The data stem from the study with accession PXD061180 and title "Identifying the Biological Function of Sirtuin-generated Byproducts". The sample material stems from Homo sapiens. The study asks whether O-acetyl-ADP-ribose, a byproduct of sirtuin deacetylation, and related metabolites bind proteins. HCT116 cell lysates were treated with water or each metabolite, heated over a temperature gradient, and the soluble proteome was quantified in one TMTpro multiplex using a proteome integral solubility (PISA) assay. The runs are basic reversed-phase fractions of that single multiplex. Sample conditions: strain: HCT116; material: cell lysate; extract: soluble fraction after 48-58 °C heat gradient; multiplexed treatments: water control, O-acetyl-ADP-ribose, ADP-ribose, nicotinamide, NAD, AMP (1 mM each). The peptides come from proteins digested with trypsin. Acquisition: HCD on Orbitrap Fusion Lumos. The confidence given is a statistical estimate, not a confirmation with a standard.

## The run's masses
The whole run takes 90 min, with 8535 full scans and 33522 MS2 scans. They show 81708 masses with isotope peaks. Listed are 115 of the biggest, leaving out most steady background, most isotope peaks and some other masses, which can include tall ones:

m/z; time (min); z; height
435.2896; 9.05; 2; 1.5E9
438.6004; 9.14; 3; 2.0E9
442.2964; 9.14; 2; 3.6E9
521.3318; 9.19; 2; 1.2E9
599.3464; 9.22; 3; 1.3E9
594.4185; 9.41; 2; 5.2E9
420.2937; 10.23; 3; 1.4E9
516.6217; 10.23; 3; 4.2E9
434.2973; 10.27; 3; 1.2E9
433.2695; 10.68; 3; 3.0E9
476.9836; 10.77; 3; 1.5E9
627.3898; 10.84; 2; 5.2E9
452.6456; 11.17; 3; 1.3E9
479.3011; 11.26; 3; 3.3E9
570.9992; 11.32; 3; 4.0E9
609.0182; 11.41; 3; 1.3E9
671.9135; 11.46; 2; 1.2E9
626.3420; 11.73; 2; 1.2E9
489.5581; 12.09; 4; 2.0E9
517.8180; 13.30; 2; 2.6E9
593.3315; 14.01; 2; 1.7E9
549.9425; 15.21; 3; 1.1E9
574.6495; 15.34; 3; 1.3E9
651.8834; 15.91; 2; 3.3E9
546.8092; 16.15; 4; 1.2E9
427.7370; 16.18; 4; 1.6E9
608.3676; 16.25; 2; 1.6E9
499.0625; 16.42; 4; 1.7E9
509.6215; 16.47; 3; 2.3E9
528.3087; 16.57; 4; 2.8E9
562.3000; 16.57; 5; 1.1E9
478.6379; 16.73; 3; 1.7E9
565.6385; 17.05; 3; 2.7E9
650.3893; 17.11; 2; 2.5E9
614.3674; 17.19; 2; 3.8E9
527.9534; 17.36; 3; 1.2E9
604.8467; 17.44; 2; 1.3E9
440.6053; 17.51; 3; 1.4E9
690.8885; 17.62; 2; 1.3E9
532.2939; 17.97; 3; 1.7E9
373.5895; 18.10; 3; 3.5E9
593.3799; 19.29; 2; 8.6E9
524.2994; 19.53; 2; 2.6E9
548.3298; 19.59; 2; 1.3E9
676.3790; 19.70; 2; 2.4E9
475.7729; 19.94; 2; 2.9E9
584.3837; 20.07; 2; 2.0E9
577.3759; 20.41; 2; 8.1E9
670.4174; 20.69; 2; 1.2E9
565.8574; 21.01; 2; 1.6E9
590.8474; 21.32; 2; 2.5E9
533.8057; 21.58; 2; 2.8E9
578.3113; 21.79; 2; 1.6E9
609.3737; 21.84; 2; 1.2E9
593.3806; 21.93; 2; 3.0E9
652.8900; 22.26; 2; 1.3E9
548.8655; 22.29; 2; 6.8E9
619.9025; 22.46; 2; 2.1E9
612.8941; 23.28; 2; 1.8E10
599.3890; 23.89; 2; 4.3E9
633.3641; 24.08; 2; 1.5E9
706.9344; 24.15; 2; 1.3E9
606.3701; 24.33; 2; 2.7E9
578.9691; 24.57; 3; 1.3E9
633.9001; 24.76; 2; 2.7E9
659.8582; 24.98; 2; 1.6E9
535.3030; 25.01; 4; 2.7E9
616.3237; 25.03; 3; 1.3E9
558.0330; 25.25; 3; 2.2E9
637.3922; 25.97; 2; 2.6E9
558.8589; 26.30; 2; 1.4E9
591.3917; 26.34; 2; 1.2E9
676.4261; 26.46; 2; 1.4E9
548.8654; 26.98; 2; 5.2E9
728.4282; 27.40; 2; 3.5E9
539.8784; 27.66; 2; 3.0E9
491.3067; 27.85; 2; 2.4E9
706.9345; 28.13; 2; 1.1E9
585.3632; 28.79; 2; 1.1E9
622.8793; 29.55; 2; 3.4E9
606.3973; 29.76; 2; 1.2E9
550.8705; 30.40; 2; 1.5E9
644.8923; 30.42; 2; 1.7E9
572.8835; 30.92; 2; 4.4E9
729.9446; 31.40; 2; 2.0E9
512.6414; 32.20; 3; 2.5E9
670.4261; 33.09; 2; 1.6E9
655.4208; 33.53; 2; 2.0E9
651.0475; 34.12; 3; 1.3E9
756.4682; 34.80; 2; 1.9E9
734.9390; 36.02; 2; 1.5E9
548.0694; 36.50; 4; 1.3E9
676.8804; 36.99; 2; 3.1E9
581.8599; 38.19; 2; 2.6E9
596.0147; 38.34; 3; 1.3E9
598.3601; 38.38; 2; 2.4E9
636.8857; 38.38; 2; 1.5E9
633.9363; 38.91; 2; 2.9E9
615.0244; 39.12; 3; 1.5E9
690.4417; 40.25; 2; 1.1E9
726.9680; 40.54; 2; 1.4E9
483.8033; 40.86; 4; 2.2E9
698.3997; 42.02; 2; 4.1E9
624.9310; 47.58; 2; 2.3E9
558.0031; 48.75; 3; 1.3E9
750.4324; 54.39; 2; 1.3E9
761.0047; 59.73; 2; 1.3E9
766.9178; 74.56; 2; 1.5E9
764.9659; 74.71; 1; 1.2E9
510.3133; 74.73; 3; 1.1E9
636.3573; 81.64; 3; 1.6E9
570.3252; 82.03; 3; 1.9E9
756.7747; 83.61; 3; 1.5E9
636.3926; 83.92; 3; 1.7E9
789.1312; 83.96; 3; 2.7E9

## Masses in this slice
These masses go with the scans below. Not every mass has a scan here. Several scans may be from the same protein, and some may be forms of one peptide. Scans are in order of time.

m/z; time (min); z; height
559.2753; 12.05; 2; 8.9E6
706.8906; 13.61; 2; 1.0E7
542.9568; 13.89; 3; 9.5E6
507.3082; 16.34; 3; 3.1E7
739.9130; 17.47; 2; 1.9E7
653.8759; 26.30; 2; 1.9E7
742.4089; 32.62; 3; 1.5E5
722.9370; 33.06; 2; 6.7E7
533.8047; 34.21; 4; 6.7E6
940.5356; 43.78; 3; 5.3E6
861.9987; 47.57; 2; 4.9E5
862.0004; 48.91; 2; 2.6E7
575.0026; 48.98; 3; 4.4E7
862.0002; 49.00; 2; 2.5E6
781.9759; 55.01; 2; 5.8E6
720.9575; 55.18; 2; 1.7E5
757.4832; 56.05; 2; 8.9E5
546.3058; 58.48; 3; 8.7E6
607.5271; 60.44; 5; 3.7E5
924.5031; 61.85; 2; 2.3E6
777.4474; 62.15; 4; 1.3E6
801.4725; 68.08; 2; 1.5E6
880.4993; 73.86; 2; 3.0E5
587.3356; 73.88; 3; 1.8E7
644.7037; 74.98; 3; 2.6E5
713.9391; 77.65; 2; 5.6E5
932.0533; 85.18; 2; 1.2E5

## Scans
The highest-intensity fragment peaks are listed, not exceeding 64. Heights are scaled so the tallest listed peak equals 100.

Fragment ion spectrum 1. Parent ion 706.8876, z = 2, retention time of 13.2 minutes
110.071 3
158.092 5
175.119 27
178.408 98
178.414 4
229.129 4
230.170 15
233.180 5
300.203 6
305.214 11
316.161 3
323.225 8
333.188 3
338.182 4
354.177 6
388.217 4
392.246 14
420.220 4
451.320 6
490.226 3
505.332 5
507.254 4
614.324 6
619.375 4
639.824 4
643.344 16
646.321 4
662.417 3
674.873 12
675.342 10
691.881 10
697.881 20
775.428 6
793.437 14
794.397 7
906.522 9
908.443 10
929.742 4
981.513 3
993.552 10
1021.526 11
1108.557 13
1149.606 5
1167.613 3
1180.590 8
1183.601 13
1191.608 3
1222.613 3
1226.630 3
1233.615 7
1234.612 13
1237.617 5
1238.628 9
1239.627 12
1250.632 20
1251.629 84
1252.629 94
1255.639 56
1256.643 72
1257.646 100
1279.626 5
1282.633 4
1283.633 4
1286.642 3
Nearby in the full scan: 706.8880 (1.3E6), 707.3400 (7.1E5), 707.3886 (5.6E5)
Best hit: (tmtpro)-SLNSSISSSAR
How sure: 99%
Fragment ions: y1 at 175.119, prec-H2O(2+) at 697.881, b1 at 392.246, b5 at 793.437, y10 at 1021.526, tag ion at 305.214, y9 at 908.443, b7 at 993.552, b6 at 906.522, y8 at 794.397, b5-H2O at 775.428, b9-H2O at 1149.606, b2 at 505.332, y1-NH3 at 158.092, y5 at 507.254, b3 at 619.375, y2-NH3 at 229.129, y4 at 420.220, y5-NH3 at 490.226, y3 at 333.188, b9 at 1167.613, y3-NH3 at 316.161

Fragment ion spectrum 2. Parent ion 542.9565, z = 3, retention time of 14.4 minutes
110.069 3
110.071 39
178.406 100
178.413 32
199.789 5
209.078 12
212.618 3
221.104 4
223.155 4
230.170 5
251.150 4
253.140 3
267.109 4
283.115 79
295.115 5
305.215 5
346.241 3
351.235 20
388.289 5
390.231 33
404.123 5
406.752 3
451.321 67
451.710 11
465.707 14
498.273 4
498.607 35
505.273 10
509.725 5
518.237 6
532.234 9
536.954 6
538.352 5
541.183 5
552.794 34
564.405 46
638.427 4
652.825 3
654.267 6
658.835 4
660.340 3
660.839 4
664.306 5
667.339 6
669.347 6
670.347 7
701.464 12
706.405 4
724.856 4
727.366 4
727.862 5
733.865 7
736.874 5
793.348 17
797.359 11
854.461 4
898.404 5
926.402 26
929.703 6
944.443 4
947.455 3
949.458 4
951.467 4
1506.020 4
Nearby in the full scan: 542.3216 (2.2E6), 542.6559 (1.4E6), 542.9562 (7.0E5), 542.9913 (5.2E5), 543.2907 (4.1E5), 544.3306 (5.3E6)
Best hit: (tmtpro)-W(diox)C(cam)NEHLK(tmtpro)
How sure: 90%
Fragment ions: y1 at 451.321, y2 at 564.405, H immonium at 110.071, y6(2+) at 552.794, b4 at 926.402, y3(2+) at 351.235, y3 at 701.464, b3 at 797.359, b5(2+) at 532.234, prec-H2O(3+) at 536.954, a4 at 898.404, tag ion at 305.215, internal C(cam)NEH at 541.183, internal C(cam)NE at 404.123, y4-H2O(2+) at 406.752

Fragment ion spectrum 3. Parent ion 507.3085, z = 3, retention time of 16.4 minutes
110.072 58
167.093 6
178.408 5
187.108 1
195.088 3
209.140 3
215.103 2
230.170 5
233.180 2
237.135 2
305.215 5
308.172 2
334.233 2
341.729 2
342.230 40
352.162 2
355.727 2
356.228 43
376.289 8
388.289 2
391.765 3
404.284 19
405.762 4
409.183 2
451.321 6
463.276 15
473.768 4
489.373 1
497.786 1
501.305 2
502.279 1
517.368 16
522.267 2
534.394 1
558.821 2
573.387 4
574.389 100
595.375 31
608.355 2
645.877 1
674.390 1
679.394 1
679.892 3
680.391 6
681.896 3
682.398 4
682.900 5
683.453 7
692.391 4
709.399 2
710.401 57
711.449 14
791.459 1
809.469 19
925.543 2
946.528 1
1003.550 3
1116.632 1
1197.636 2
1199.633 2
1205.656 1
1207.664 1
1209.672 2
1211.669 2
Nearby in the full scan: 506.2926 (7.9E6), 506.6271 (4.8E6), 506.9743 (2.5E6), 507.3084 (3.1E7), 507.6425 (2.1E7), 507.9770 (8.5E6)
Best hit: (tmtpro)-VLGYGAFGK(tmtpro)
How sure: 80%
Fragment ions: b3 at 574.389, b1 at 404.284, b2 at 517.368, a1 at 376.289, y1 at 451.321, tag ion at 305.215, y6(2+) at 473.768, y7 at 1003.550, y8(2+) at 558.821, prec-H2O(3+) at 501.305, y7(2+) at 502.279, y6 at 946.528, a2 at 489.373, y8 at 1116.632

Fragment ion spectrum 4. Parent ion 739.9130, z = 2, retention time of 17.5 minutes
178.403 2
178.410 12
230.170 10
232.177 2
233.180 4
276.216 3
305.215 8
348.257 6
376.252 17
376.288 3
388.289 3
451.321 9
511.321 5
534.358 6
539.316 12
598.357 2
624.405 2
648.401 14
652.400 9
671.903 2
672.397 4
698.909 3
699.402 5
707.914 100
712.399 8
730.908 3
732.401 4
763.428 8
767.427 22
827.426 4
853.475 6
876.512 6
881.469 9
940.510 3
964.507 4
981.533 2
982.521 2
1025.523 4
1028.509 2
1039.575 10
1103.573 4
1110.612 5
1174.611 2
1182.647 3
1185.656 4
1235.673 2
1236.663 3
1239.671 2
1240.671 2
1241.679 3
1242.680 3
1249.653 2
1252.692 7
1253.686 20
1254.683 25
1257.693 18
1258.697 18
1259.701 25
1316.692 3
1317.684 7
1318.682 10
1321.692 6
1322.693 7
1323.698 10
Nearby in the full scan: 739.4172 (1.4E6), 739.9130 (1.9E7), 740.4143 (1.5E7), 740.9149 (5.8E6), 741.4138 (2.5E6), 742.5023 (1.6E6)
Best hit: (tmtpro)-AYLDNM(ox)K(tmtpro)
How sure: 99%
Fragment ions: prec-CH4SO(2+) at 707.914, b4 at 767.427, b1 at 376.252, y3-CH4SO at 648.401, b2 at 539.316, y6-CH4SO at 1039.575, b3 at 652.400, y1 at 451.321, b5 at 881.469, y4-CH4SO at 763.428, tag ion at 305.215, y3 at 712.399, a1 at 348.257, y5-CH4SO at 876.512, y2-CH4SO at 534.358, a5 at 853.475, a2 at 511.321, y4 at 827.426, y6 at 1103.573, b6-CH4SO at 964.507, y5 at 940.510, prec-H2O(2+) at 730.908, b6 at 1028.509, y2 at 598.357, a3 at 624.405

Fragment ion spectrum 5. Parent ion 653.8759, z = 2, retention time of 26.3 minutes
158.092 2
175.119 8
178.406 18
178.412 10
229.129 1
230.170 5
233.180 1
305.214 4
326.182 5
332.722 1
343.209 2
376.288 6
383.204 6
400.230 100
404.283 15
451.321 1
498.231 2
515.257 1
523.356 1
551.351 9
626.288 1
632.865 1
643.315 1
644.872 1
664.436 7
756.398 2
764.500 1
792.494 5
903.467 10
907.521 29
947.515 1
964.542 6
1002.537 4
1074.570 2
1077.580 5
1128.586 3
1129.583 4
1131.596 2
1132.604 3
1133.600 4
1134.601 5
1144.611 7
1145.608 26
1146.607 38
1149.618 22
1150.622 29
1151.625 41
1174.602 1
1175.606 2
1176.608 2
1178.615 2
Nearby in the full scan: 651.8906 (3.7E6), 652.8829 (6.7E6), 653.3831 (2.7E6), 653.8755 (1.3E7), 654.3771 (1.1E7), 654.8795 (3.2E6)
Best hit: (tmtpro)-VFLQDGPAR
How sure: 99%
Fragment ions: y4 at 400.230, b5 at 907.521, b1 at 404.283, y8 at 903.467, b2 at 551.351, y1 at 175.119, b3 at 664.436, b6 at 964.542, a1 at 376.288, y4-NH3 at 383.204, y3-NH3 at 326.182, b4 at 792.494, tag ion at 305.214, y3 at 343.209, y7 at 756.398, y5-NH3 at 498.231, y1-NH3 at 158.092, y5 at 515.257, prec-H2O(2+) at 644.872, b6-NH3 at 947.515, y6 at 643.315, a2 at 523.356, y2-NH3 at 229.129, y6-NH3 at 626.288, a4 at 764.500

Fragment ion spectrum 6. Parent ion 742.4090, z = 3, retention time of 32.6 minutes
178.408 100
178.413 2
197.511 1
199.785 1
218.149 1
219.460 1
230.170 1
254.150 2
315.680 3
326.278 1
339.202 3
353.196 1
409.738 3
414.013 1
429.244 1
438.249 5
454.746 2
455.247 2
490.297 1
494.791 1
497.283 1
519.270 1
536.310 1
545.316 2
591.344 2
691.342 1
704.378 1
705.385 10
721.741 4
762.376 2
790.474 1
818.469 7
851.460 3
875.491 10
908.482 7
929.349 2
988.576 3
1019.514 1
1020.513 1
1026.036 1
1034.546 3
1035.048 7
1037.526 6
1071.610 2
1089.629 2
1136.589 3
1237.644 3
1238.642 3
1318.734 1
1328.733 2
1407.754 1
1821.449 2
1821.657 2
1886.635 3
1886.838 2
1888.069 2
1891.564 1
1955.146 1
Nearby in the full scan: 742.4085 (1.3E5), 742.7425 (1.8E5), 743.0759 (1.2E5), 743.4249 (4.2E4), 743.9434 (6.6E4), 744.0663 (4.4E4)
Best hit: (tmtpro)-GAGTGGLGLTVEGPCEAK(tmtpro)
How sure: 99%
Fragment ions: b8 at 875.491, b6 at 705.385, y6 at 908.482, b7 at 818.469, y7 at 1037.526, y8 at 1136.589, y9+i at 1238.642, y9 at 1237.644, y5 at 851.460, b9 at 988.576, y6(2+) at 454.746, b10 at 1089.629, b4 at 591.344, b10-H2O at 1071.610, y11(2+) at 704.378, a7 at 790.474, y7-NH3 at 1020.513, y7-H2O at 1019.514, y11 at 1407.754, y7(2+) at 519.270, b3 at 490.297

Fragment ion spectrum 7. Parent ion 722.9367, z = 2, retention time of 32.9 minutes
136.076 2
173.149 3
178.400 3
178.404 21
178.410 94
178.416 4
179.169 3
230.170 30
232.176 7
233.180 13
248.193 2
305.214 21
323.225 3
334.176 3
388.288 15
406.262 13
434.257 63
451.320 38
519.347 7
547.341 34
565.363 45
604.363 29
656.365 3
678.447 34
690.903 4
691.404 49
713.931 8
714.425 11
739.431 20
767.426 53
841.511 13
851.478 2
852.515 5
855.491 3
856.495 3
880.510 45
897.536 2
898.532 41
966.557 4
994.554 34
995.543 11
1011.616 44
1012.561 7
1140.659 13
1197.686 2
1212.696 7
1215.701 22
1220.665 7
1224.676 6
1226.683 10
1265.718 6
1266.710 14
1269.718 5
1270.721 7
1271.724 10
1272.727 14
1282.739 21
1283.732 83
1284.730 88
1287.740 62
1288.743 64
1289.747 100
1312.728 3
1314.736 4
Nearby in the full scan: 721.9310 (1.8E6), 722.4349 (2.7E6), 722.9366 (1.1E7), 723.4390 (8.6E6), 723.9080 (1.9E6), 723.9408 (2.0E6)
Best hit: (tmtpro)-ELGYLNK(tmtpro)
How sure: 99%
Fragment ions: b1 at 434.257, b4 at 767.426, y2 at 565.363, b5 at 880.510, y6 at 1011.616, y5 at 898.532, y1 at 451.320, y3 at 678.447, b2 at 547.341, b6 at 994.554, b3 at 604.363, tag ion at 305.214, a4 at 739.431, y4 at 841.511, a1 at 406.262, prec-NH3(2+) at 714.425, prec-H2O(2+) at 713.931, a2 at 519.347, a5 at 852.515, a6 at 966.557, internal LGY at 334.176, Y immonium at 136.076

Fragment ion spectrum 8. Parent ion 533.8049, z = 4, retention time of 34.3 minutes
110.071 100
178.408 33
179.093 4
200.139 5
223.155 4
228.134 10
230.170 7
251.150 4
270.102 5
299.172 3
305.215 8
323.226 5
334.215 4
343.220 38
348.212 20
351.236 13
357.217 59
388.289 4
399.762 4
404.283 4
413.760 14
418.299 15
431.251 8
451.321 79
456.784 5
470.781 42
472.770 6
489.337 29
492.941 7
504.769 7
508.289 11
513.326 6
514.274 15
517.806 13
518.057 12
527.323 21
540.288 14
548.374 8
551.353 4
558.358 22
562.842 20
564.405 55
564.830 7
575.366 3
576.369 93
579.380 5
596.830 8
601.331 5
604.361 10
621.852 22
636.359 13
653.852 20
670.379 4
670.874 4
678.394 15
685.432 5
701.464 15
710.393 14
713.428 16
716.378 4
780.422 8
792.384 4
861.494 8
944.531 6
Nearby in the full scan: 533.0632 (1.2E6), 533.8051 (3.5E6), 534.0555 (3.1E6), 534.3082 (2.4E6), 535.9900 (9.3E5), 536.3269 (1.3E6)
Best hit: (tmtpro)-LASHLNLAM(ox)C(cam)HLK(tmtpro)
How sure: 99%
Fragment ions: H immonium at 110.071, b3 at 576.369, y1 at 451.321, b4(2+) at 357.217, y2 at 564.405, b6(2+) at 470.781, b2 at 489.337, b3-H2O at 558.358, y8-CH4SO(2+) at 621.852, b7(2+) at 527.323, b8(2+) at 562.842, y8(2+) at 653.852, b4-H2O(2+) at 348.212, b4 at 713.428, y9-CH4SO(2+) at 678.394, y3 at 701.464, b1 at 418.299, y9(2+) at 710.393, b5(2+) at 413.760, y6(2+) at 540.288, y3(2+) at 351.236, b9(2+) at 636.359, prec-CH4SO(4+) at 517.806, prec-CH4SO(4+)+i at 518.057, y6-CH4SO(2+) at 508.289, internal LN at 228.134, y4(2+) at 431.251, tag ion at 305.215, a3 at 548.374, y4 at 861.494, y7(2+) at 596.830, y7-CH4SO(2+) at 564.830, y5(2+) at 504.769, y5-CH4SO at 944.531, y5-CH4SO(2+) at 472.770, a4 at 685.432, internal LN-CO at 200.139, internal HL at 251.150, internal HL-CO at 223.155, b10(2+) at 716.378, internal NLA at 299.172

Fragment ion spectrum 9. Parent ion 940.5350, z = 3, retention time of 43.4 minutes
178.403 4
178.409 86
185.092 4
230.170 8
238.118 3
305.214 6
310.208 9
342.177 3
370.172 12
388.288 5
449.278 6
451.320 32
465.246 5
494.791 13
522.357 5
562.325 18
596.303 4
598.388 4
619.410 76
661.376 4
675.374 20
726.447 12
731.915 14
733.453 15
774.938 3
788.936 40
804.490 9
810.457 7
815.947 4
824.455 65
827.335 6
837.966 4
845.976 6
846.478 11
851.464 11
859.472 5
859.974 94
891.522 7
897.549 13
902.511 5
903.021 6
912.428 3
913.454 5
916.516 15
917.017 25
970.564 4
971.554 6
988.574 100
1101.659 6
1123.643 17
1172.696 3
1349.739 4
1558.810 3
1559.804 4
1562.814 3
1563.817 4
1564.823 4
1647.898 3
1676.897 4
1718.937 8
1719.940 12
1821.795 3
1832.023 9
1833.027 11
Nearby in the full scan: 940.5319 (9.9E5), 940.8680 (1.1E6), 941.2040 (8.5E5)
Best hit: no peptide assigned

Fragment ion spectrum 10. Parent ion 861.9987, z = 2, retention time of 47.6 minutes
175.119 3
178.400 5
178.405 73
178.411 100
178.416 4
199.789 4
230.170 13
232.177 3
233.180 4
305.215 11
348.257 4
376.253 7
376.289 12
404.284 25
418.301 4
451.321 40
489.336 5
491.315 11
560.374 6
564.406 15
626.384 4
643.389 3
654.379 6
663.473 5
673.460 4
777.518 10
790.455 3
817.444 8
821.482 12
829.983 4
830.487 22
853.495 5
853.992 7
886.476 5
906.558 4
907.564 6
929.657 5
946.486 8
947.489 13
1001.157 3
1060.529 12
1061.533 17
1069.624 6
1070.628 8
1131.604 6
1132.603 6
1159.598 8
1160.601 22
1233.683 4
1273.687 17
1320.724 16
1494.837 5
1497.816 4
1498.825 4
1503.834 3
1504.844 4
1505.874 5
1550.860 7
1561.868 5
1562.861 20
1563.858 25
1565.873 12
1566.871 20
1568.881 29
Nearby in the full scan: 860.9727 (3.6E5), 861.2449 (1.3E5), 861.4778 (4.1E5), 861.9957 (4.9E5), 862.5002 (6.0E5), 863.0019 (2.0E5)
Best hit: (tmtpro)-VSYYENVIK(tmtpro)
How sure: 99%
Fragment ions: y1 at 451.321, b1 at 404.284, y2 at 564.406, b6 at 1060.529, a1 at 376.289, tag ion at 305.215, b2 at 491.315, y4 at 777.518, b7 at 1159.598, b5 at 946.486, b4 at 817.444, prec-NH3(2+)+i at 853.992, b3 at 654.379, a7+i at 1132.603, a7 at 1131.604, y6 at 1069.624, prec-NH3(2+) at 853.495, y3 at 663.473, y5 at 906.558, a3 at 626.384

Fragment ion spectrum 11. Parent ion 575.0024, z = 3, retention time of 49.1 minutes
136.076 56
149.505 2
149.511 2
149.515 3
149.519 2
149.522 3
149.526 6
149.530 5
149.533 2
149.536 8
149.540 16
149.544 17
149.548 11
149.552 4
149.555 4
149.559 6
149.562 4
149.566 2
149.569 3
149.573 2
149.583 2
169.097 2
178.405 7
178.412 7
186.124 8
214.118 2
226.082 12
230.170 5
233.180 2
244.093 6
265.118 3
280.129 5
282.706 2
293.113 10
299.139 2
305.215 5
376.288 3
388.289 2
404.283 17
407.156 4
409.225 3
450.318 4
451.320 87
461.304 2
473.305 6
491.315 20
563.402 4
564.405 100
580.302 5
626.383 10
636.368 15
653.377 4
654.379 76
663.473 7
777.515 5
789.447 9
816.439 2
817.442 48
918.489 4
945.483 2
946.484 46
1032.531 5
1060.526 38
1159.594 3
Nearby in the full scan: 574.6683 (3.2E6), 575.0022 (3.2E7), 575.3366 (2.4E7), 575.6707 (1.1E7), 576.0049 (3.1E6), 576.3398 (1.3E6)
Same neutral mass as scan 10, in a different charge state, but 2 min later. Shared peaks include that scan's b4, b5, b6, b7, y1, y2, y3 and y4.
Best hit: (tmtpro)-VSYYENVIK(tmtpro)
How sure: 99%
Fragment ions: y2 at 564.405, y1 at 451.320, b3 at 654.379, Y immonium at 136.076, b4 at 817.442, b5 at 946.484, b6 at 1060.526, b2 at 491.315, b1 at 404.283, b3-H2O at 636.368, internal EN-H2O at 226.082, internal YE at 293.113, a3 at 626.383, a4 at 789.447, internal NV-CO at 186.124, y3 at 663.473, b2-H2O at 473.305, internal EN at 244.093, a6 at 1032.531, y4 at 777.515, tag ion at 305.215, a5 at 918.489, internal YEN at 407.156, a1 at 376.288, b7 at 1159.594, internal YE-CO at 265.118, internal NV at 214.118, y2(2+) at 282.706

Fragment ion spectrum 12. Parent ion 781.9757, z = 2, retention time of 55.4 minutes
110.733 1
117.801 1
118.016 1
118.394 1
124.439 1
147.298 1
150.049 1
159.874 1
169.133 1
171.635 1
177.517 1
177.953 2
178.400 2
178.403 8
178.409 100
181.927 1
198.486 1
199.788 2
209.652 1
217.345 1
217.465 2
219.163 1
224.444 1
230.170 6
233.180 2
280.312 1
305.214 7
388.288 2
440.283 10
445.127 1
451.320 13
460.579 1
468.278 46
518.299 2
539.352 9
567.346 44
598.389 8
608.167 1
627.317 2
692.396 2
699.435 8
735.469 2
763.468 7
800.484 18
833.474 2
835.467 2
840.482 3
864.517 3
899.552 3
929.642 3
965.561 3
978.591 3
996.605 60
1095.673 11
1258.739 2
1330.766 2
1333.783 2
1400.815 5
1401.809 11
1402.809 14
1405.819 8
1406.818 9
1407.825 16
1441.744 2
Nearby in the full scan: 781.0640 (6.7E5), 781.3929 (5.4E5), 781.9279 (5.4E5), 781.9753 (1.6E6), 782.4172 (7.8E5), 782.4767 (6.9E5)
Best hit: (tmtpro)-YVPVTTFK(tmtpro)
How sure: 99%
Fragment ions: y6 at 996.605, b1 at 468.278, b2 at 567.346, y4 at 800.484, y1 at 451.320, y7 at 1095.673, a1 at 440.283, a2 at 539.352, y3 at 699.435, y2 at 598.389, b4 at 763.468, tag ion at 305.214, b6 at 965.561, y6-H2O at 978.591, b5 at 864.517, y5 at 899.552, a4 at 735.469

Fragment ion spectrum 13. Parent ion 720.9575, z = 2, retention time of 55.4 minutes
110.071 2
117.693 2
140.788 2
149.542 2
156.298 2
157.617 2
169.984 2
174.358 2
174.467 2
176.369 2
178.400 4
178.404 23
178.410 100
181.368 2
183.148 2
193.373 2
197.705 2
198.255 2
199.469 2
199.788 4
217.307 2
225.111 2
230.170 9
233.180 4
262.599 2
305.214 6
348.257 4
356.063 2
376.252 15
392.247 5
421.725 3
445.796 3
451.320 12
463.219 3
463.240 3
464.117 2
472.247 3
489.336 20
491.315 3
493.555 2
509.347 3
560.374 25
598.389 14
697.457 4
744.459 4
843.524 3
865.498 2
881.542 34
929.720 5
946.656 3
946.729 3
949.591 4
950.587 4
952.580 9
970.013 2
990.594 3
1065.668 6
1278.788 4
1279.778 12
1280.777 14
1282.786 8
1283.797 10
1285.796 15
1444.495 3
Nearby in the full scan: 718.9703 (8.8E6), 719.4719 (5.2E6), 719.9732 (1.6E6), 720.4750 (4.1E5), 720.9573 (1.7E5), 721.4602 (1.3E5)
Best hit: (tmtpro)-ALAPSVFK(tmtpro)
How sure: 99%
Fragment ions: y5 at 881.542, b3 at 560.374, b2 at 489.336, b1 at 376.252, y2 at 598.389, y1 at 451.320, y6 at 952.580, y7 at 1065.668, tag ion at 305.214, a1 at 348.257, y3 at 697.457, b5 at 744.459, b7 at 990.594, b6 at 843.524

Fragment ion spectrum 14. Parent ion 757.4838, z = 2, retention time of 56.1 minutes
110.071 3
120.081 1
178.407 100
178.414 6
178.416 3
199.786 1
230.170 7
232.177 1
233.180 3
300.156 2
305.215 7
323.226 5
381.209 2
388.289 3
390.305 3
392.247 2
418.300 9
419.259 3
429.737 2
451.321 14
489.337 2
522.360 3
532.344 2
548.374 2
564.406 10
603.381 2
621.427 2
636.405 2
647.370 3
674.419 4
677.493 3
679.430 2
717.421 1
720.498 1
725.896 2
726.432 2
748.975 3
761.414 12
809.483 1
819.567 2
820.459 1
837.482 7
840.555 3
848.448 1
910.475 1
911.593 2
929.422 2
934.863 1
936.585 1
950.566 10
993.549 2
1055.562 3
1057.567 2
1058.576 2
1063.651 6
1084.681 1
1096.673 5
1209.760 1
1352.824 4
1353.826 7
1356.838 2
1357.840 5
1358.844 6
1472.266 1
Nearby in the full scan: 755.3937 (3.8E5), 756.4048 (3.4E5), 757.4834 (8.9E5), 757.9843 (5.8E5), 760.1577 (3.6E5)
Best hit: (tmtpro)-IANAYIIK(tmtpro)
How sure: 99%
Fragment ions: y1 at 451.321, b6 at 950.566, y2 at 564.406, b1 at 418.300, b5 at 837.482, tag ion at 305.215, b7 at 1063.651, y7 at 1096.673, b4 at 674.419, a1 at 390.305, prec-NH3(2+) at 748.975, y4 at 840.555, y3 at 677.493, b2 at 489.337, y5 at 911.593, b3 at 603.381, a5 at 809.483, b5-NH3 at 820.459

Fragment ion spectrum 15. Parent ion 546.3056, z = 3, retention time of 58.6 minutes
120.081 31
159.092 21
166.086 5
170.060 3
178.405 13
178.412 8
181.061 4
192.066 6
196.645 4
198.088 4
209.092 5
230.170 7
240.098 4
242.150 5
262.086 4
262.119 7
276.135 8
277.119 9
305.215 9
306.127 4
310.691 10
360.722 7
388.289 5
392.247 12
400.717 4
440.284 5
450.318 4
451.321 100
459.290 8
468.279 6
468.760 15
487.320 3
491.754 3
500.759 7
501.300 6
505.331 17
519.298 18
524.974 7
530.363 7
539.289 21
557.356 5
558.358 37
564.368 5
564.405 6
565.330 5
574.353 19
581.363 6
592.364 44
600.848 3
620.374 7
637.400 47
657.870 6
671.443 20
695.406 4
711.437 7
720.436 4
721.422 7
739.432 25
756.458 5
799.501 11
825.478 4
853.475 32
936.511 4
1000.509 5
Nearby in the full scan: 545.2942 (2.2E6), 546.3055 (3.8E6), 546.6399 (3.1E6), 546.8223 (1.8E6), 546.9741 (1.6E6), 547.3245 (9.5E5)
Best hit: (tmtpro)-SLSFNM(ox)WK(tmtpro)
How sure: 99%
Fragment ions: y1 at 451.321, y2 at 637.400, b3 at 592.364, b5 at 853.475, F immonium at 120.081, b4 at 739.432, W immonium at 159.092, b3-H2O at 574.353, b2 at 505.331, b1 at 392.247, y2-NH3(2+) at 310.691, tag ion at 305.215, prec-CH4SO(3+) at 524.974, b4-H2O at 721.422, internal FN at 262.119, y2-NH3 at 620.374, a4 at 711.437, b6 at 1000.509, a3 at 564.368, b6-CH4SO at 936.511, internal NM(ox) at 262.086, a5 at 825.478, y3-CH4SO at 720.436, b2-H2O at 487.320

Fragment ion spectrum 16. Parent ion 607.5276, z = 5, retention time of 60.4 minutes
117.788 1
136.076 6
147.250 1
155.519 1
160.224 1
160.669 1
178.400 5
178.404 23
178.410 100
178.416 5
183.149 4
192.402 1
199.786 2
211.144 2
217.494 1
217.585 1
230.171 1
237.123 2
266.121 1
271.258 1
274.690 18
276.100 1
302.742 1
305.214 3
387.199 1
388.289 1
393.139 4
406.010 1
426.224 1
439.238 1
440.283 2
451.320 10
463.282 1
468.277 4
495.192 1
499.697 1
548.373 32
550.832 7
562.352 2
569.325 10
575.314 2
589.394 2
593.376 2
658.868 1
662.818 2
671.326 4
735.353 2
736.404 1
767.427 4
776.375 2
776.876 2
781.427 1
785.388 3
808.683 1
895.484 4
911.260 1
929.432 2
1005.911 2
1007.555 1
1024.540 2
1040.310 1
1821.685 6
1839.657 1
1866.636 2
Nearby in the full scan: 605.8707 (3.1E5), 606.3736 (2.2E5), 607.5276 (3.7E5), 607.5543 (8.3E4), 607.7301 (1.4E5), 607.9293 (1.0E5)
Best hit: (tmtpro)-YTPTQQGNM(ox)QVLVTYGGDPIPK(tmtpro) at M+2
How sure: 85%
Fragment ions: y2 at 548.373, y2(2+) at 274.690, b2 at 569.325, y1 at 451.320, Y immonium at 136.076, b1 at 468.277, b4 at 767.427, internal YGGD at 393.139, b5 at 895.484, tag ion at 305.214, a1 at 440.283

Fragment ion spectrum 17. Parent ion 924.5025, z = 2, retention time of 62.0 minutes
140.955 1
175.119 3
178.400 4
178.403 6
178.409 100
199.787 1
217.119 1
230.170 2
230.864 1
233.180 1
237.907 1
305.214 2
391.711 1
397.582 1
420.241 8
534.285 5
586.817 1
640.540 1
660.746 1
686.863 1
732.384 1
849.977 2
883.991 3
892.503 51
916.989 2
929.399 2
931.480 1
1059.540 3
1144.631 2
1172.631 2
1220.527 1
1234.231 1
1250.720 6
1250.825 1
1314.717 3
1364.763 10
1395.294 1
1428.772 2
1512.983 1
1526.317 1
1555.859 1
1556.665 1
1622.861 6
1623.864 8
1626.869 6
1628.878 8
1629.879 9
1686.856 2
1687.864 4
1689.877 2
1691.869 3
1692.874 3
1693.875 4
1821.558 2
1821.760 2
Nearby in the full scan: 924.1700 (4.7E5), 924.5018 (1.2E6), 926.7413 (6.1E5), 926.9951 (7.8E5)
Best hit: (tmtpro)-DNPTAQQIM(ox)QLLR
How sure: 90%
Fragment ions: prec-CH4SO(2+) at 892.503, y12-CH4SO at 1364.763, b1 at 420.241, y11-CH4SO at 1250.720, b2 at 534.285, y1 at 175.119, y11 at 1314.717, b7 at 1059.540, a8 at 1144.631, y12 at 1428.772, tag ion at 305.214, b8 at 1172.631, b6 at 931.480, b4 at 732.384

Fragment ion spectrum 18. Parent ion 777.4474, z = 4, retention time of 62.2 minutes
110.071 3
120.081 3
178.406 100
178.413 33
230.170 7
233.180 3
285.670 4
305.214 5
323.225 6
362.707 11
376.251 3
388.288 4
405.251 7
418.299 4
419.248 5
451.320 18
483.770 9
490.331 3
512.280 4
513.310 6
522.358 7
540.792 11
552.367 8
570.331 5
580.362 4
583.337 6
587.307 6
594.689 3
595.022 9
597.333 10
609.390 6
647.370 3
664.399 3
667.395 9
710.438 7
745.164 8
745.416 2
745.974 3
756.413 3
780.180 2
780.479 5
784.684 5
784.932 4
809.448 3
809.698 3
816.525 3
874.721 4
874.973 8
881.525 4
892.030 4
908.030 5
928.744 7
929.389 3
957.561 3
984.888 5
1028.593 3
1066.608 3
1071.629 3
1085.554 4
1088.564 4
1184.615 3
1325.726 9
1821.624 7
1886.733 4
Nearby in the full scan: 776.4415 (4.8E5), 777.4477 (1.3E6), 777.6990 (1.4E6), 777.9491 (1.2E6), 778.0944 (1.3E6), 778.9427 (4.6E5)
Best hit: (tmtpro)-AHGPGLEGGLVGK(tmtpro)PAEFTIDTK(tmtpro)
How sure: 99%
Fragment ions: y1 at 451.320, b9(2+) at 540.792, b5(2+) at 362.707, b10(2+) at 597.333, y9 at 1325.726, b7(2+) at 483.770, y2 at 552.367, b2 at 513.310, y11(2+) at 908.030, y4 at 780.479, b3 at 570.331, b6(2+) at 419.248, tag ion at 305.214, b3(2+) at 285.670, b8(2+) at 512.280, y5 at 881.525, b1 at 376.251, b13(3+) at 594.689, F immonium at 120.081, y6 at 1028.593, y12(2+) at 957.561, H immonium at 110.071

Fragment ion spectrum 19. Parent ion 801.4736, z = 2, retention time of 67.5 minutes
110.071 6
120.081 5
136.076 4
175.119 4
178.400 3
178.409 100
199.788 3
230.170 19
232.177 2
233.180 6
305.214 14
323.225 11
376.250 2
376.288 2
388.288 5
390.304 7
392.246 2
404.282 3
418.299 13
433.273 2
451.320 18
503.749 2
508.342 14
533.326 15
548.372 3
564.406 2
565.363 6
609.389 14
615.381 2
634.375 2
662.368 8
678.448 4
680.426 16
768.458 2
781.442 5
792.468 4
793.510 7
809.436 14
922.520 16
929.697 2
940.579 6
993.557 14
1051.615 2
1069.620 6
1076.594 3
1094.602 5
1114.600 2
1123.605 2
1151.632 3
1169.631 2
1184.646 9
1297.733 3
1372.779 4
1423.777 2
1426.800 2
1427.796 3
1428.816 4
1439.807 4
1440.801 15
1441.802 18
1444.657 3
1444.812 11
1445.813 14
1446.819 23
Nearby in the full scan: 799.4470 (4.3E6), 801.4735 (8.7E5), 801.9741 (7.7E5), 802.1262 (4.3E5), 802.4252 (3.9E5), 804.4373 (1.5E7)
Best hit: (tmtpro)-IDEFLATGK(tmtpro)
How sure: 99%
Fragment ions: y1 at 451.320, b5 at 922.520, y4 at 680.426, b2 at 533.326, y3 at 609.389, b6 at 993.557, tag ion at 305.214, b4 at 809.436, y2 at 508.342, b1 at 418.299, y8 at 1184.646, b3 at 662.368, y5 at 793.510, a1 at 390.304, y7 at 1069.620, y6 at 940.579, b7 at 1094.602, F immonium at 120.081, a4 at 781.442, prec-H2O(2+) at 792.468, b7-H2O at 1076.594, b8 at 1151.632, a3 at 634.375, y7-H2O at 1051.615

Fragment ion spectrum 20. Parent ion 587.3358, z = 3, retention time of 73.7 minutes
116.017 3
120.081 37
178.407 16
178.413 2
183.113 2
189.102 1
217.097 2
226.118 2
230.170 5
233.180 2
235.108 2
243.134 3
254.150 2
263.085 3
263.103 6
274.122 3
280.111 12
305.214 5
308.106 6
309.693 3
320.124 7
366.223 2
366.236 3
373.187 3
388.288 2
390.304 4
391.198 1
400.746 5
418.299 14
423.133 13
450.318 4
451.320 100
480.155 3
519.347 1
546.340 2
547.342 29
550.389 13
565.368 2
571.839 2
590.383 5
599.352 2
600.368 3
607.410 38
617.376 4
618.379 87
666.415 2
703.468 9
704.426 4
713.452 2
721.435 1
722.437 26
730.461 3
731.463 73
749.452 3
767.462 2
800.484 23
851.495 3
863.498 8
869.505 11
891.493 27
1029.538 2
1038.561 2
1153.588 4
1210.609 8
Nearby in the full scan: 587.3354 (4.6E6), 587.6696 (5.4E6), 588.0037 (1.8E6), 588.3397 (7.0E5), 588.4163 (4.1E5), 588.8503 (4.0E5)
Best hit: (tmtpro)-LEALC(cam)FDGVK(tmtpro)
How sure: 99%
Fragment ions: y1 at 451.320, b3 at 618.379, b4 at 731.463, y3 at 607.410, F immonium at 120.081, b2 at 547.342, b5 at 891.493, y4 at 722.437, b1 at 418.299, internal C(cam)FD at 423.133, y2 at 550.389, internal C(cam)F-CO at 280.111, y5 at 869.505, a4 at 703.468, b8 at 1210.609, a5 at 863.498, internal FDG at 320.124, internal FD at 263.103, internal C(cam)F at 308.106, a3 at 590.383, tag ion at 305.214, y4-H2O at 704.426, b7 at 1153.588, a1 at 390.304, y5-H2O at 851.495, internal C(cam)FDG at 480.155, b3-H2O at 600.368, internal LC(cam) at 274.122, internal FD-CO at 235.108, y6 at 1029.538, b4-H2O at 713.452, b6 at 1038.561, a2 at 519.347

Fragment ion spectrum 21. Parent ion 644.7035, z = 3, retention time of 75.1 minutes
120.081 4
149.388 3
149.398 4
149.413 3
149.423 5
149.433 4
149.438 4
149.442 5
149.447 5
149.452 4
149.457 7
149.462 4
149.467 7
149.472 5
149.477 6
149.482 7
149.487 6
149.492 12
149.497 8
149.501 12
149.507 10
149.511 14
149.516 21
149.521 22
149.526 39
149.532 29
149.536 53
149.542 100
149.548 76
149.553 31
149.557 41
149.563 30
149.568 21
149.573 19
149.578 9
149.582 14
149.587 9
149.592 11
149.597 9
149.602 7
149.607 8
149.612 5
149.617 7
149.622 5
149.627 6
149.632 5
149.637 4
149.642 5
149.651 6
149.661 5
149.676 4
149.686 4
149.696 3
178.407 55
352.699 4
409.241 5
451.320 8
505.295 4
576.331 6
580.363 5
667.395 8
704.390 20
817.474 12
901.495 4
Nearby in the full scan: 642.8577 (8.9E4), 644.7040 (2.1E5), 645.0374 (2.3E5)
Best hit: (tmtpro)-EAAQLLTSFSEK(tmtpro)
How sure: 90%
Fragment ions: b4 at 704.390, b5 at 817.474, y3 at 667.395, y1 at 451.320, b3 at 576.331, y2 at 580.363, y5 at 901.495, F immonium at 120.081, b2 at 505.295

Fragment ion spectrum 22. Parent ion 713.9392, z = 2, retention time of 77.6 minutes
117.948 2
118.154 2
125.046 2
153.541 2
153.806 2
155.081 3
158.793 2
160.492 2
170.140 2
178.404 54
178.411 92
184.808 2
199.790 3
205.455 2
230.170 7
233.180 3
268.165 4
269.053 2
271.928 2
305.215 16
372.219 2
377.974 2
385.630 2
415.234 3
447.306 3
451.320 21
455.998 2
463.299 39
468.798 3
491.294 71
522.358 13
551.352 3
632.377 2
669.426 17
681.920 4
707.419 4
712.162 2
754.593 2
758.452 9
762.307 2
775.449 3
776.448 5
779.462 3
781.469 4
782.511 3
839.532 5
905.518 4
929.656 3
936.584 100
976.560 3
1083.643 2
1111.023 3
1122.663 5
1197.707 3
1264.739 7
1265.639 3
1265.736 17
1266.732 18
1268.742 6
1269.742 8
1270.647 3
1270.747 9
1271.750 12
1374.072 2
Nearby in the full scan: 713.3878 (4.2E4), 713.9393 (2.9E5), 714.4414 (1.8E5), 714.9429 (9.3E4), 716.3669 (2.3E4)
Best hit: (tmtpro)-WPGLFAK(tmtpro)
How sure: 99%
Fragment ions: y6 at 936.584, b1 at 491.294, a1 at 463.299, y1 at 451.320, y3 at 669.426, tag ion at 305.215, y2 at 522.358, b4 at 758.452, y5 at 839.532, b5 at 905.518, internal PGL at 268.165, internal PGLF at 415.234, b6 at 976.560, y4 at 782.511, internal PG at 155.081, y6(2+) at 468.798

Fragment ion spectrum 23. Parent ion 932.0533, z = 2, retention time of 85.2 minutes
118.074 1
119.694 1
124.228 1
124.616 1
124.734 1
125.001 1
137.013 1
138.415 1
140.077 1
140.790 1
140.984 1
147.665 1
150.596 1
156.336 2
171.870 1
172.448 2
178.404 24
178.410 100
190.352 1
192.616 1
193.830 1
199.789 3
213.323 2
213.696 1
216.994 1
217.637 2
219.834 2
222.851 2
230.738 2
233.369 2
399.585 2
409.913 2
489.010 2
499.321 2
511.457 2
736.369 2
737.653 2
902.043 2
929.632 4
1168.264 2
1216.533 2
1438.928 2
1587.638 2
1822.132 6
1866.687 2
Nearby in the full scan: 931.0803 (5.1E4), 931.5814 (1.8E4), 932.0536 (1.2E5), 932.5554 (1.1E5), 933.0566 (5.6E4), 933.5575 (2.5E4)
Best hit: no confident match

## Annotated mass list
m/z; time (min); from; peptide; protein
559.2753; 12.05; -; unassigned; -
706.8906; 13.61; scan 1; (tmtpro)-SLNSSISSSAR; MAP2
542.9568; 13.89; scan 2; (tmtpro)-W(diox)C(cam)NEHLK(tmtpro); FLNB (or a close relative)
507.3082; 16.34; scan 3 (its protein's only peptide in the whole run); (tmtpro)-VLGYGAFGK(tmtpro) (uncertain); FLT4, if the peptide is right (rests on one peptide)
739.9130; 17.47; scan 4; (tmtpro)-AYLDNM(ox)K(tmtpro); YARS1
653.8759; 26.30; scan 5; (tmtpro)-VFLQDGPAR; ANAPC2
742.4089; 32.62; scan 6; (tmtpro)-GAGTGGLGLTVEGPCEAK(tmtpro); FLNB (or a close relative)
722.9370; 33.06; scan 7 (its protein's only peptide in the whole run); (tmtpro)-ELGYLNK(tmtpro); TIFA (rests on one peptide)
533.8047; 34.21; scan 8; (tmtpro)-LASHLNLAM(ox)C(cam)HLK(tmtpro); FKBP4
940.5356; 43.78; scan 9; unassigned; -
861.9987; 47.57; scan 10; (tmtpro)-VSYYENVIK(tmtpro); YARS1
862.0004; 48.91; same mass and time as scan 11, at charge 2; (tmtpro)-VSYYENVIK(tmtpro); YARS1
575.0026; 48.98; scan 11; (tmtpro)-VSYYENVIK(tmtpro); YARS1
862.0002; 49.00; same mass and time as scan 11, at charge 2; (tmtpro)-VSYYENVIK(tmtpro); YARS1
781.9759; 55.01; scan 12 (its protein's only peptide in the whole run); (tmtpro)-YVPVTTFK(tmtpro); RPL31 (rests on one peptide)
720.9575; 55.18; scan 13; (tmtpro)-ALAPSVFK(tmtpro); MAP2
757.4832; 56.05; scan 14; (tmtpro)-IANAYIIK(tmtpro); RMDN1
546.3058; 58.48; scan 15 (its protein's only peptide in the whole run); (tmtpro)-SLSFNM(ox)WK(tmtpro); SCARB1 (rests on one peptide)
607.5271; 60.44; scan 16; (tmtpro)-YTPTQQGNM(ox)QVLVTYGGDPIPK(tmtpro) at M+2; FLNB
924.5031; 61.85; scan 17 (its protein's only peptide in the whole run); (tmtpro)-DNPTAQQIM(ox)QLLR; GOLGA2 (rests on one peptide)
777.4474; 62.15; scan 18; (tmtpro)-AHGPGLEGGLVGK(tmtpro)PAEFTIDTK(tmtpro); FLNB
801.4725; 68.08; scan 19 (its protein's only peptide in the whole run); (tmtpro)-IDEFLATGK(tmtpro); POLB (rests on one peptide)
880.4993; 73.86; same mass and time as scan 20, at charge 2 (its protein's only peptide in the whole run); (tmtpro)-LEALC(cam)FDGVK(tmtpro); EIF1AY (rests on one peptide)
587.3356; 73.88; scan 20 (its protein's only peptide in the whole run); (tmtpro)-LEALC(cam)FDGVK(tmtpro); EIF1AY (rests on one peptide)
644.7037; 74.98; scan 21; (tmtpro)-EAAQLLTSFSEK(tmtpro); RMDN1
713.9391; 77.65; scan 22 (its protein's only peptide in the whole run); (tmtpro)-WPGLFAK(tmtpro); RPLP1 (rests on one peptide)
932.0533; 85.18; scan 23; unassigned; -

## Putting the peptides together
- Scans 1 and 13: 2 peptides of Microtubule-associated protein 2 (MAP2, P11137). These scans cover residues 1514-1521 and 1564-1574 of its 1827 residues.
- Scans 2, 6, 16 and 18: 4 peptides of Filamin-B (FLNB, O75369). These scans cover residues 25-31, 910-931 and 1045-1084 of its 2602 residues. 2 of the peptides could also come from a close relative.
- Scans 4, 10 and 11: 2 peptides of Tyrosine--tRNA ligase, cytoplasmic (YARS1, P54577). These scans cover residues 78-84 and 94-102 of its 528 residues.
- Scans 14 and 21: 2 peptides of Regulator of microtubule dynamics protein 1 (RMDN1, Q96DB5). These scans cover residues 184-191 and 302-313 of its 314 residues.